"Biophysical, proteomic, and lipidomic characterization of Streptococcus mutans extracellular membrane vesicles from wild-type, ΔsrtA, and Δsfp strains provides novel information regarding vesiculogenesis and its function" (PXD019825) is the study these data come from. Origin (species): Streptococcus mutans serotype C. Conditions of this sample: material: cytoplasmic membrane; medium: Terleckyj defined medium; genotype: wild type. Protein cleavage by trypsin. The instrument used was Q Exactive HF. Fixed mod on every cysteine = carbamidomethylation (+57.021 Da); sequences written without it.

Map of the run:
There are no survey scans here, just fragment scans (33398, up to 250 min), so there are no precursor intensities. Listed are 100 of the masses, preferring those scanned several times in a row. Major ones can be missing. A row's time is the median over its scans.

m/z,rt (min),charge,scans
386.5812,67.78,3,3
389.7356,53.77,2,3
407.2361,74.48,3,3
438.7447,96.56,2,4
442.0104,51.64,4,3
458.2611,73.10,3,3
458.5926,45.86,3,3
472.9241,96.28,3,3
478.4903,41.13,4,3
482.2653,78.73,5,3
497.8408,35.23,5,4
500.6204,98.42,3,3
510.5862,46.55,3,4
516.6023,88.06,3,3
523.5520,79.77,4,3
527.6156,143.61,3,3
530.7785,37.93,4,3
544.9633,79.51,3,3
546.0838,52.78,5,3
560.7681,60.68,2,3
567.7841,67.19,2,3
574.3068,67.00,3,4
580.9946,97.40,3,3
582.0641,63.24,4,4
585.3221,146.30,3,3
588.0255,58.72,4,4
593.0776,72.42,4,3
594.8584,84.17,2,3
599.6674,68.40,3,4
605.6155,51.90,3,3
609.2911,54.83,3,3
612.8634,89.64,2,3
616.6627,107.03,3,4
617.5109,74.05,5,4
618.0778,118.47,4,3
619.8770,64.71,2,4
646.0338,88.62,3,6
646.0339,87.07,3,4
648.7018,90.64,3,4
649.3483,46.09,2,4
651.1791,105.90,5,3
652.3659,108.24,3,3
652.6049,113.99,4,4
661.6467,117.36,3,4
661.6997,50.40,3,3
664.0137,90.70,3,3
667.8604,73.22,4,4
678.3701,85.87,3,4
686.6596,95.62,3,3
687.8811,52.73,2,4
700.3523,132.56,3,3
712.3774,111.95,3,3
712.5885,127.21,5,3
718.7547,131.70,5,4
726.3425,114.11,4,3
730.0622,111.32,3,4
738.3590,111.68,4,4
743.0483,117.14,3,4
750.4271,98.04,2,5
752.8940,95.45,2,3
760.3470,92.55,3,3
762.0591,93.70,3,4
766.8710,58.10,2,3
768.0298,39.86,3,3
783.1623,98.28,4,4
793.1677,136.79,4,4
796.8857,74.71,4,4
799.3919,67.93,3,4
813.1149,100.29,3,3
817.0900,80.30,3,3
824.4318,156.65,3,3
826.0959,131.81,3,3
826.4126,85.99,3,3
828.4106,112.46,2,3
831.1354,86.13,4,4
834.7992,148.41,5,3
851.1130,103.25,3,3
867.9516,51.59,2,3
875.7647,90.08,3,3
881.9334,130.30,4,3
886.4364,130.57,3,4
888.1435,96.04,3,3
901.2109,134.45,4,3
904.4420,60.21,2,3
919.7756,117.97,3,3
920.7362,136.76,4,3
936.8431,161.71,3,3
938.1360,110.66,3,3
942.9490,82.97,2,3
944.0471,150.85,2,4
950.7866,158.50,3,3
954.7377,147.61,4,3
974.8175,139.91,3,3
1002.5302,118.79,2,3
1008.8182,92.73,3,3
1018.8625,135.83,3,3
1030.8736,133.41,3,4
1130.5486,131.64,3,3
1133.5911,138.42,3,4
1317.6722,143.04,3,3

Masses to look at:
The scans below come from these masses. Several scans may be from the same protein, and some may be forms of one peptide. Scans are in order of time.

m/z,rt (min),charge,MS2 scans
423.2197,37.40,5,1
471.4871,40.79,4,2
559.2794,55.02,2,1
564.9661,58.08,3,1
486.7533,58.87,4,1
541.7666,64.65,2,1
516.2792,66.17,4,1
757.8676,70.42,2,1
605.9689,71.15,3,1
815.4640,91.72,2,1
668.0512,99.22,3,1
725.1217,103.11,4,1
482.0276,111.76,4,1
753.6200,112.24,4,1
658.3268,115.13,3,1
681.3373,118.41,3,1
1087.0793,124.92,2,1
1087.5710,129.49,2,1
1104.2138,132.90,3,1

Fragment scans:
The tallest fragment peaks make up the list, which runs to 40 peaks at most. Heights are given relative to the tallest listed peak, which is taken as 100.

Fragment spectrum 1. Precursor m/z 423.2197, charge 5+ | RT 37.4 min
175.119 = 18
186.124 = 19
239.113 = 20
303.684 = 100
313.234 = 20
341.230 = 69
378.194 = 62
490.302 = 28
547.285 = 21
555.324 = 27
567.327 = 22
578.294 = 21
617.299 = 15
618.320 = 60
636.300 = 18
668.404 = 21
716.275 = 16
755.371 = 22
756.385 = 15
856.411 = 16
Interpretation: TKLFPTGPDGELTHADKER (90%)
Explained peaks: 175.119 y1 +R; 547.285 y4 +DKE; 618.320 y5 +A; 755.371 y6 +H; 378.194 y6++; 856.411 y7 +T; 578.294 y10++ +GEL; 490.302 b4; 239.113 internal-TH
Probably co-isolated: RAIPEKNVLLSHLAK (4+), giving 341.230 b3; 555.324 y5; 567.327 b5; 668.404 y6

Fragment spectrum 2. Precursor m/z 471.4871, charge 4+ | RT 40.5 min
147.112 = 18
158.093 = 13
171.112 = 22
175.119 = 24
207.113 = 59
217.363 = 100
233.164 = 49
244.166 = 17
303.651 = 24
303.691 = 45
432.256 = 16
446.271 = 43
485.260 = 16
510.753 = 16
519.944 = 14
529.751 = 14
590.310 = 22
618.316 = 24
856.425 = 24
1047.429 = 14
Relative to scan 1, the neutral mass is about 229.14 Da lighter. Recurring here: scan 1's y1, y5 and y7.
Interpretation: LFPTGPDGELTHADKER (90%)
Explained peaks: 175.119 y1 +R; 432.256 y3 +KE; 618.316 y5 +AD; 856.425 y7 +TH; 485.260 y8++ +L; 158.093 y1-NH3; 233.164 a2

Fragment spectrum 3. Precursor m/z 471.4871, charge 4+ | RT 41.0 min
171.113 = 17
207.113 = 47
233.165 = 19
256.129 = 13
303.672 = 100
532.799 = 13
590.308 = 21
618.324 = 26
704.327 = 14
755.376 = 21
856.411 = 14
Against scan 1, this peptide measures about 229.14 Da lighter. The peaks in common include scan 1's y5, y6 and y7.
Interpretation: LFPTGPDGELTHADKER (60%)
Explained peaks: 618.324 y5; 755.376 y6 +H; 856.411 y7 +T; 704.327 y13-NH3++; 233.165 a2; 256.129 internal-PTG

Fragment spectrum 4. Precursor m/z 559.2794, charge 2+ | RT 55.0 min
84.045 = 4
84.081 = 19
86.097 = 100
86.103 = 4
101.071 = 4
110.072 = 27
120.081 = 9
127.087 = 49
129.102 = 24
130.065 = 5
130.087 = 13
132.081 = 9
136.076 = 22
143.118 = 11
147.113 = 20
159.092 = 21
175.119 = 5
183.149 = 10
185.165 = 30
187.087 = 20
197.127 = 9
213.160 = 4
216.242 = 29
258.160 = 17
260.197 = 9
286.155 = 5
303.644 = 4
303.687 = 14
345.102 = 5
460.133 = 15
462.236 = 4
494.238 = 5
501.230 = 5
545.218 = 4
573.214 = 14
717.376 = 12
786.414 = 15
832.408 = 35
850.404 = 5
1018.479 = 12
Interpretation: VWDNDDLIK (99%)
Explained peaks: 147.113 y1 +K; 260.197 y2 +I; 717.376 y6; 832.408 y7 +D; 1018.479 y8 +W; 286.155 b2 +VW; 129.102 y1-H2O; 130.087 y1-NH3; 501.230 y8-NH3++; 258.160 a2; 345.102 internal-DND; 460.133 internal-DNDD; 84.081 immonium K-NH3; 86.097 immonium L/I; 159.092 immonium W

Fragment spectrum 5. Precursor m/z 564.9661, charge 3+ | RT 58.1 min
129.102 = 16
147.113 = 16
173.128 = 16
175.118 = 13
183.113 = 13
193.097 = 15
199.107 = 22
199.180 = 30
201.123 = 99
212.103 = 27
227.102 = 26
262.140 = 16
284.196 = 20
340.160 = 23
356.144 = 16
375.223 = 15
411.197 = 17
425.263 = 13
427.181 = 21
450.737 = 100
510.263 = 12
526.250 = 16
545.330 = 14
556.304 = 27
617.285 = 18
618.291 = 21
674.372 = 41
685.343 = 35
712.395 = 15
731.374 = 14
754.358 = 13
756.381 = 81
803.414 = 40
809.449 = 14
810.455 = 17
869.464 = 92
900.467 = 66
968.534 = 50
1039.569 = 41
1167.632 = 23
Interpretation: LSNPNQAVIAEMHIR (99%)
Explained peaks: 175.118 y1 +R; 425.263 y3 +HI; 556.304 y4 +M; 685.343 y5 +E; 756.381 y6 +A; 869.464 y7 +I; 968.534 y8 +V; 1039.569 y9 +A; 1167.632 y10 +Q; 201.123 b2 +LS; 183.113 b2-H2O; 173.128 a2; 212.103 internal-NP; 284.196 internal-AVI; 340.160 internal-PNQ; 411.197 internal-PNQA; 510.263 internal-PNQAV
Probably co-isolated: DLPEEAVLDK (2+), giving 147.113 y1; 262.140 y2; 375.223 y3; 545.330 y5; 674.372 y6; 754.358 b7; 803.414 y7; 900.467 y8

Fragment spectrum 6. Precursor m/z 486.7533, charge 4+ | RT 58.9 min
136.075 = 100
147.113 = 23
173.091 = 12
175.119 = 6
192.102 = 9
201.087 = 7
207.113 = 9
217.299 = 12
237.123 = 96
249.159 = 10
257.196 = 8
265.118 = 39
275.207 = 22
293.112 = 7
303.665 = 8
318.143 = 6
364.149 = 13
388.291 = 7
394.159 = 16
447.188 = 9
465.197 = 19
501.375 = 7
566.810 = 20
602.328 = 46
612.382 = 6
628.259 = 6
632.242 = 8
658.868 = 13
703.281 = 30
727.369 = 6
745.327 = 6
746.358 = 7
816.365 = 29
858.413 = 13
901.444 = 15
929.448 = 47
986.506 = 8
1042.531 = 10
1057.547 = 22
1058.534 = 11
Interpretation: TYEAYIAMNRDDLLKK (99%)
Explained peaks: 147.113 y1 +K; 275.207 y2 +K; 388.291 y3 +L; 501.375 y4 +L; 566.810 y9++; 602.328 y10++ +A; 658.868 y11++ +I; 265.118 b2 +TY; 394.159 b3 +E; 465.197 b4 +A; 628.259 b5 +Y; 257.196 y2-H2O; 447.188 b4-H2O; 237.123 a2; 173.091 internal-EA-CO; 201.087 internal-EA; 293.112 internal-YE; 364.149 internal-YEA; 136.075 immonium Y

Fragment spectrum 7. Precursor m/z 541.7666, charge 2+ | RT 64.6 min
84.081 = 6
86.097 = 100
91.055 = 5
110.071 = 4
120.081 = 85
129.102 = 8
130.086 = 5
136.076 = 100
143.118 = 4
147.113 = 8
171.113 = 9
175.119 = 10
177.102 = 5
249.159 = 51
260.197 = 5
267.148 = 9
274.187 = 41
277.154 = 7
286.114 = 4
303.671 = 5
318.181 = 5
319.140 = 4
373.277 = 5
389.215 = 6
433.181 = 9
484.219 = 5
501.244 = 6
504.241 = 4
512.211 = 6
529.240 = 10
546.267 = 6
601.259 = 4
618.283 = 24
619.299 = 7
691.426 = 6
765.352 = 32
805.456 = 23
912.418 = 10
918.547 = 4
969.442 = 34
Interpretation: IGFFNDDVR (99%)
Explained peaks: 175.119 y1 +R; 274.187 y2 +V; 389.215 y3 +D; 504.241 y4 +D; 618.283 y5 +N; 765.352 y6 +F; 912.418 y7 +F; 969.442 y8 +G; 171.113 b2 +IG; 318.181 b3 +F; 601.259 y5-NH3; 143.118 a2; 86.097 immonium L/I; 120.081 immonium F

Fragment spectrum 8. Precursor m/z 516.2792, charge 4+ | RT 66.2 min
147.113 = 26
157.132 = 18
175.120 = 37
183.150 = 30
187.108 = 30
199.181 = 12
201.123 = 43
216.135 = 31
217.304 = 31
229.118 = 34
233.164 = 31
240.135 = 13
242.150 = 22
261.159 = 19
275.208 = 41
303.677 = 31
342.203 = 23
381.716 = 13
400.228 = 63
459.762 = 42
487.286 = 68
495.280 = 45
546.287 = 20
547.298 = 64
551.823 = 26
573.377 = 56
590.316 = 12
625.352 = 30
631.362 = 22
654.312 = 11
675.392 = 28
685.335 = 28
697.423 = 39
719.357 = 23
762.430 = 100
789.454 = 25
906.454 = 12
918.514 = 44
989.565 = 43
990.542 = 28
Interpretation: QKELGDAAFLAGVSKFPQR (90%)
Explained peaks: 175.120 y1 +R; 400.228 y3 +PQ; 547.298 y4 +F; 675.392 y5 +K; 762.430 y6 +S; 381.716 y6++; 918.514 y8 +GV; 459.762 y8++; 989.565 y9 +A; 495.280 y9++; 551.823 y10++ +L; 625.352 y11++ +F; 240.135 b2-NH3; 654.312 b6-NH3; 187.108 internal-VS; 216.135 internal-SK; 233.164 internal-FL-CO; 242.150 internal-LAG; 261.159 internal-FL

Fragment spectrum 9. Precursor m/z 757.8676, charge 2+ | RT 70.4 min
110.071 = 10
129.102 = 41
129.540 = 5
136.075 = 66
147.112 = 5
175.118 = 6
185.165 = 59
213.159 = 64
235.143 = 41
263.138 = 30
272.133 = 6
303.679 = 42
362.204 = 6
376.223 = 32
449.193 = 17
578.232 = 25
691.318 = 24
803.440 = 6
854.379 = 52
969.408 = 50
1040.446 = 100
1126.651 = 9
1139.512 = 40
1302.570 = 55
Interpretation: IVYVADYIECNR (99%)
Explained peaks: 175.118 y1 +R; 449.193 y3 +CN; 578.232 y4 +E; 691.318 y5 +I; 854.379 y6 +Y; 969.408 y7 +D; 1040.446 y8 +A; 1139.512 y9 +V; 1302.570 y10 +Y; 213.159 b2 +IV; 376.223 b3 +Y; 272.133 y2-NH3; 185.165 a2; 235.143 internal-VY-CO; 263.138 internal-VY; 362.204 internal-VYV; 136.075 immonium Y

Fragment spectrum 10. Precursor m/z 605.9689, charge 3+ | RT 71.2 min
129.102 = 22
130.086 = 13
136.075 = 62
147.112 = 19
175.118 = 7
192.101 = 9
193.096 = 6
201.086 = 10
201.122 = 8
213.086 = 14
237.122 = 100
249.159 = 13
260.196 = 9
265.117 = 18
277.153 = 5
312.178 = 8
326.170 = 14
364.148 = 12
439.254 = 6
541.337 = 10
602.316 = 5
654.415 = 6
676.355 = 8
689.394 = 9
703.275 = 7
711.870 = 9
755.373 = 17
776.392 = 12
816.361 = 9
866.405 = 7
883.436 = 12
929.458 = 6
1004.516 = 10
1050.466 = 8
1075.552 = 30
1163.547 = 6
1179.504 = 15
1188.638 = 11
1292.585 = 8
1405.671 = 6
Relative to scan 6, this peptide measures about 128.10 Da lighter. Recurring here: that scan's b2 and y1. Shifted by that mass: scan 6's y3 to 260.196 (y2 here).
Interpretation: TYEAYIAMNRDDLLK (99%)
Explained peaks: 147.112 y1 +K; 260.196 y2 +L; 1004.516 y8; 1075.552 y9 +A; 1188.638 y10 +I; 676.355 y11++ +Y; 711.870 y12++ +A; 776.392 y13++ +E; 265.117 b2 +TY; 129.102 y1-H2O; 130.086 y1-NH3; 237.122 a2; 201.086 internal-EA; 249.159 internal-YI-CO; 277.153 internal-YI; 364.148 internal-YEA; 136.075 immonium Y

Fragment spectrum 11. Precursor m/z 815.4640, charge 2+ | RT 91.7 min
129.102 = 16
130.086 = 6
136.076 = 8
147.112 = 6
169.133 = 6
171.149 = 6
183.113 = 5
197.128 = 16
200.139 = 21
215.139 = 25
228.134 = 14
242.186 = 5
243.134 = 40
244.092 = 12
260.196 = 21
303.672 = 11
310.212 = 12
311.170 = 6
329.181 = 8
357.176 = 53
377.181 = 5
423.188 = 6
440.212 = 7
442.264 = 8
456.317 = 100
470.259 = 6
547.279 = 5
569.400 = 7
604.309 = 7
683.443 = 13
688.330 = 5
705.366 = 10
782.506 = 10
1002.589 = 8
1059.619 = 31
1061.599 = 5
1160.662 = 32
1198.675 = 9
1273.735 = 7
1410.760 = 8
Interpretation: IENLTGGYVNIPVLK (99%)
Explained peaks: 147.112 y1 +K; 260.196 y2 +L; 456.317 y4 +PV; 569.400 y5 +I; 683.443 y6 +N; 782.506 y7 +V; 1002.589 y9 +GY; 1059.619 y10 +G; 1160.662 y11 +T; 1273.735 y12 +L; 243.134 b2 +IE; 357.176 b3 +N; 470.259 b4 +L; 129.102 y1-H2O; 130.086 y1-NH3; 242.186 y2-H2O; 215.139 a2; 329.181 a3; 442.264 a4; 169.133 internal-PV-CO; 197.128 internal-PV; 200.139 internal-NL-CO; 228.134 internal-NL; 244.092 internal-EN; 310.212 internal-IPV; 377.181 internal-YVN; 136.076 immonium Y

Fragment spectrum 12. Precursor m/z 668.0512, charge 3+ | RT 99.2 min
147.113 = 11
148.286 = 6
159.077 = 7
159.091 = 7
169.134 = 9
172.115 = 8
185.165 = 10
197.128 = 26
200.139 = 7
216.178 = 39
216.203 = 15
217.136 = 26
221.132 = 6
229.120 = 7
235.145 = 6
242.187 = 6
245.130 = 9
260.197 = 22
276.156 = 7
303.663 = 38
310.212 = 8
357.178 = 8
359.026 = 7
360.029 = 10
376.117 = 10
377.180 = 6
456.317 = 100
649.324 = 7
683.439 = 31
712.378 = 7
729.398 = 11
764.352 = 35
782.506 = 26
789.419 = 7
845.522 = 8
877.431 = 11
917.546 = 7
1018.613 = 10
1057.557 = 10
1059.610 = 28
Relative to scan 11, this peptide measures about 372.22 Da heavier. Shared peaks include scan 11's y1, y2, y4, y6, y7 and y10. Moved by the same mass: scan 11's b3 to 729.398 (b6 here).
Interpretation: MLKIENLTGGYVNIPVLK (99%)
Explained peaks: 147.113 y1 +K; 260.197 y2 +L; 456.317 y4 +PV; 683.439 y6 +NI; 782.506 y7 +V; 1059.610 y10 +GGY; 245.130 b2 +ML; 729.398 b6; 1057.557 b10; 235.145 b4-NH3++; 712.378 b6-NH3; 217.136 a2; 159.077 internal-TG; 169.134 internal-PV-CO; 197.128 internal-PV; 310.212 internal-IPV; 377.180 internal-YVN

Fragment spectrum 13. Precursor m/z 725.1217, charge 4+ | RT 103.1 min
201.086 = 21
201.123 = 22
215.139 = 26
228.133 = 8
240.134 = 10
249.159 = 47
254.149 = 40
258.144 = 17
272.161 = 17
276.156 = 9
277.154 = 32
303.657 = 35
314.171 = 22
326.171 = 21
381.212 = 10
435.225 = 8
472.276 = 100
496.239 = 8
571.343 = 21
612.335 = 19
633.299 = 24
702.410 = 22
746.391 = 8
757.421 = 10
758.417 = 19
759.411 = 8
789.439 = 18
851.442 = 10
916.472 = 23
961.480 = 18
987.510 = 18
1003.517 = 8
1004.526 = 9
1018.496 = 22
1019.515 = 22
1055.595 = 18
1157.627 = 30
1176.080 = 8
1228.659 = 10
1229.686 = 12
Interpretation: ASIYLAEINGYDTEKAGLAGLLHDYAK isolated at M+1 (70%); alternatively ASIYLAEIN[Deamidated]GYDTEKAGLAGLLHDYAK (25%)
A deamidated peptide is hard to tell from a heavier isotope of the unmodified one.
Explained peaks, taking the likeliest candidate: 381.212 y3 +YAK; 496.239 y4 +D; 633.299 y5 +H; 746.391 y6 +L; 916.472 y8 +GL; 987.510 y9 +A; 1157.627 y11 +GL; 1228.659 y12 +A; 851.442 y16++; 961.480 y18++ +GY; 1018.496 y19++ +N; 272.161 b3 +ASI; 435.225 b4 +Y; 1019.515 b20++; 201.123 y2-NH3; 254.149 b3-H2O; 314.171 internal-LAE

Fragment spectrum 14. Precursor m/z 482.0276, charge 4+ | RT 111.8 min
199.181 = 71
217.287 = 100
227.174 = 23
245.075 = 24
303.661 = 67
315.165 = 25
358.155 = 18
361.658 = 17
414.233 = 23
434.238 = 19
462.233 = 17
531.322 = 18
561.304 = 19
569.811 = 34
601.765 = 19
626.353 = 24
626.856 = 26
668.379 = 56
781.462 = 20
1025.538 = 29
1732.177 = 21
Interpretation: FSGGLVLLLDEIHRLDK (99%)
Explained peaks: 531.322 y4; 668.379 y5 +H; 781.462 y6 +I; 1025.538 y8 +DE; 569.811 y9++ +L; 626.353 y10++ +L; 462.233 b5; 561.304 b6 +V; 434.238 a5; 315.165 internal-SGGL; 626.856 y10++ 13C

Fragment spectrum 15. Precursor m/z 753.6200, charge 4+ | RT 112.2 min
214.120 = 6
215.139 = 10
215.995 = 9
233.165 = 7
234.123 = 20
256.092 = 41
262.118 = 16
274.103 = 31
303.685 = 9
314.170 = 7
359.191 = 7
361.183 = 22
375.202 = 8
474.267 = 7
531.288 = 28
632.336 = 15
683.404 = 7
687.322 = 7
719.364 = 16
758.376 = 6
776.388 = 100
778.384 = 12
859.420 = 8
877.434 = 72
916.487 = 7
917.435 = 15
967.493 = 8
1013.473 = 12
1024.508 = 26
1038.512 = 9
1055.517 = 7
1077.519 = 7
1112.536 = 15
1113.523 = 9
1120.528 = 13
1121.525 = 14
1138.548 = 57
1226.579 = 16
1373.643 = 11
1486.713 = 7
Interpretation: GSEIGDYIVEHQAVNFINFTGSTGIGER isolated at M+1 (90%)
Explained peaks: 361.183 y3 +GER; 474.267 y4 +I; 531.288 y5 +G; 632.336 y6 +T; 719.364 y7 +S; 776.388 y8 +G; 877.434 y9 +T; 1024.508 y10 +F; 1138.548 y11 +N; 274.103 b3 +GSE; 758.376 y8-H2O; 859.420 y9-H2O; 1120.528 y11-H2O; 1121.525 y11-NH3; 256.092 b3-H2O; 214.120 internal-VN; 234.123 internal-NF-CO; 262.118 internal-NF; 359.191 internal-STGI; 375.202 internal-NFI

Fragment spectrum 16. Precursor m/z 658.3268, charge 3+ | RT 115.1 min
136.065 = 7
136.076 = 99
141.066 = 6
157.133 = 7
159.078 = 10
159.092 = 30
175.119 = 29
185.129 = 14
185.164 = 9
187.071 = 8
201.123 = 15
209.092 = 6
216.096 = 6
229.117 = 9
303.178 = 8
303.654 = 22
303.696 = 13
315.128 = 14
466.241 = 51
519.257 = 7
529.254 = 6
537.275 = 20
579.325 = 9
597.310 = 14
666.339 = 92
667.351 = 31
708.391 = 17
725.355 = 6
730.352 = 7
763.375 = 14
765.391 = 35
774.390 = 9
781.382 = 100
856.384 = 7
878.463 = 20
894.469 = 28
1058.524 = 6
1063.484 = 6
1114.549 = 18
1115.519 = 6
Interpretation: SGLWNTSLGYIDSLYQR (90%)
Explained peaks: 175.119 y1 +R; 303.178 y2 +Q; 466.241 y3 +Y; 579.325 y4 +L; 781.382 y6 +DS; 894.469 y7 +I; 1114.549 y9 +GY; 765.391 y13++; 763.375 y6-H2O; 201.123 internal-SL; 216.096 internal-NT; 229.117 internal-ID; 136.076 immonium Y; 159.092 immonium W

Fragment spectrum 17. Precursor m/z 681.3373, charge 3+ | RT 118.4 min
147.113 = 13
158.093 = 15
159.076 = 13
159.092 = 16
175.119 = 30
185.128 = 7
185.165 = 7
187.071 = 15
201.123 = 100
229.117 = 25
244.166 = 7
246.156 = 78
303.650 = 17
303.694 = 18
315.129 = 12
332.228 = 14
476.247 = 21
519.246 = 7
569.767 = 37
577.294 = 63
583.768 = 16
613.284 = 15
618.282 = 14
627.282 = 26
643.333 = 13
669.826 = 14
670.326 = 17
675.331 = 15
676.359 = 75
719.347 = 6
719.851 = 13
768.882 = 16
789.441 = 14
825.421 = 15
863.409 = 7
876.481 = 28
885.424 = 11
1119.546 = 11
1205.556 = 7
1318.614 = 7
Interpretation: not identified

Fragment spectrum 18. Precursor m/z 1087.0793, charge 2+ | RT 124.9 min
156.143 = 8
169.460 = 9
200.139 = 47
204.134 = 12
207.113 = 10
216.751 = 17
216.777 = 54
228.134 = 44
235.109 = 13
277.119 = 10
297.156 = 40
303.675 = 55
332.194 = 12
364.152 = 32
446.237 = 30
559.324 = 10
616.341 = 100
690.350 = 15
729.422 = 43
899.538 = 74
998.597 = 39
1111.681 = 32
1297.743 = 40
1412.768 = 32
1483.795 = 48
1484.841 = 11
Interpretation: NISFEVADGELVGLIGLNGAGK (99%)
Explained peaks: 204.134 y2 +GK; 332.194 y4 +GA; 446.237 y5 +N; 559.324 y6 +L; 616.341 y7 +G; 729.422 y8 +I; 899.538 y10 +GL; 998.597 y11 +V; 1111.681 y12 +L; 1297.743 y14 +GE; 1412.768 y15 +D; 1483.795 y16 +A; 228.134 b2 +NI; 690.350 b6; 297.156 b3-H2O; 200.139 a2; 207.113 internal-SF-CO; 235.109 internal-SF; 277.119 internal-FE; 364.152 internal-SFE

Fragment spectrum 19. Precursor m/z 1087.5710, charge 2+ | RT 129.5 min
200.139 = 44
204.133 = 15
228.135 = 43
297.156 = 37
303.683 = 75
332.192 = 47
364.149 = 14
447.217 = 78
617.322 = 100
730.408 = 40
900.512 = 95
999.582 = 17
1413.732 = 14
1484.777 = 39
Relative to scan 18, this peptide measures about 0.98 Da heavier. Recurring here: that scan's b2, y2 and y4. Moved by the same mass: that scan's y5 to 447.217, y7 to 617.322, y8 to 730.408, y10 to 900.512, y11 to 999.582.
Interpretation: NISFEVADGELVGLIGLN[Deamidated]GAGK (90%)
Explained peaks: 204.133 y2 +GK; 332.192 y4 +GA; 447.217 y5 +N[Deamidated]; 617.322 y7 +GL; 730.408 y8 +I; 900.512 y10 +GL; 999.582 y11 +V; 1484.777 y16; 228.135 b2 +NI; 297.156 b3-H2O; 200.139 a2; 364.149 internal-SFE

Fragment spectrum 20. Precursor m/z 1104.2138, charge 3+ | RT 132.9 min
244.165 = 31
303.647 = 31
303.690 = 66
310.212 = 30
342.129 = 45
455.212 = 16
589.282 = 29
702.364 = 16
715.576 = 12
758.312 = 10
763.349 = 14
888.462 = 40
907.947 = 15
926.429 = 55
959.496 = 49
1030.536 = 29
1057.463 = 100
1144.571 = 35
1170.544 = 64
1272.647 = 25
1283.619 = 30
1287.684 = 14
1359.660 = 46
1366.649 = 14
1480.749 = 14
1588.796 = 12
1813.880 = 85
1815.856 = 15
Interpretation: GLEKGDYYMIITLPEDLSQNAASVLTDEPK (99%)
Explained peaks: 244.165 y2 +PK; 589.282 y5 +TDE; 702.364 y6 +L; 888.462 y8 +SV; 959.496 y9 +A; 1030.536 y10 +A; 1144.571 y11 +N; 1272.647 y12 +Q; 1359.660 y13 +S; 1813.880 y17; 763.349 b7; 926.429 b8 +Y; 1057.463 b9 +M; 1170.544 b10 +I; 1283.619 b11 +I; 455.212 b8-NH3++; 1366.649 b12-H2O; 1480.749 b13-NH3; 342.129 internal-PED

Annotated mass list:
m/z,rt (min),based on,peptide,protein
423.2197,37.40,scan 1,TKLFPTGPDGELTHADKER,pulA
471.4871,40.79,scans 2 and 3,LFPTGPDGELTHADKER,pulA
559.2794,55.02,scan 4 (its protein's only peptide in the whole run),VWDNDDLIK,cysteine-S-conjugate beta-lyase (A0AAX1K2K0) (rests on one peptide)
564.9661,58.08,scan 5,LSNPNQAVIAEMHIR,pulA
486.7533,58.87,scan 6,TYEAYIAMNRDDLLKK,yqeK
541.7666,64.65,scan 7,IGFFNDDVR,pulA
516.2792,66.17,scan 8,QKELGDAAFLAGVSKFPQR,SUF system NifU family Fe-S cluster assembly protein (A0AAX1K1Z6)
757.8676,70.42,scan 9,IVYVADYIECNR,yqeK
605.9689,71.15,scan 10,TYEAYIAMNRDDLLK,yqeK
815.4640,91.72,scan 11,IENLTGGYVNIPVLK,ABC transporter ATP-binding protein (A0AAX1K0Q1)
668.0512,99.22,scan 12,MLKIENLTGGYVNIPVLK,ABC transporter ATP-binding protein (A0AAX1K0Q1)
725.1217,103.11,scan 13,ASIYLAEINGYDTEKAGLAGLLHDYAK isolated at M+1 (uncertain),yqeK
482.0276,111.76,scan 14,FSGGLVLLLDEIHRLDK,Replication-associated recombination protein A (A0AAX1K137)
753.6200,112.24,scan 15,GSEIGDYIVEHQAVNFINFTGSTGIGER isolated at M+1,gapN
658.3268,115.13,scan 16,SGLWNTSLGYIDSLYQR,Aminotransferase (Q8DVT9)
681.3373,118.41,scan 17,not assigned,-
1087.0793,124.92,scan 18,NISFEVADGELVGLIGLNGAGK,ABC transporter ATP-binding protein (A0AAX1K0Q1)
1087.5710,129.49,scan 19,NISFEVADGELVGLIGLN[Deamidated]GAGK,ABC transporter ATP-binding protein (A0AAX1K0Q1)
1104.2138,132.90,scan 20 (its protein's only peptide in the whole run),GLEKGDYYMIITLPEDLSQNAASVLTDEPK,YhgE/Pip domain-containing protein (A0AAX1K1U7) (rests on one peptide)

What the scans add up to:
- Scans 1, 2, 5 and 7: 4 peptides of pullulanase (pulA, A0AAX1K2T8). These scans cover residues 263-277, 516-524 and 626-644 of its 771 residues. Scan 3 may belong here too.
- Scans 6, 9, 10 and 13: 4 peptides of bis(5'-nucleosyl)-tetraphosphatase (symmetrical) (yqeK, A0AAX1K272). These scans cover residues 2-17, 36-62 and 130-141 of its 197 residues.
- Scans 11, 12, 18 and 19: 3 peptides of ABC transporter ATP-binding protein (IGS65_005805, A0AAX1K0Q1). These scans cover residues 1-40 of its 241 residues.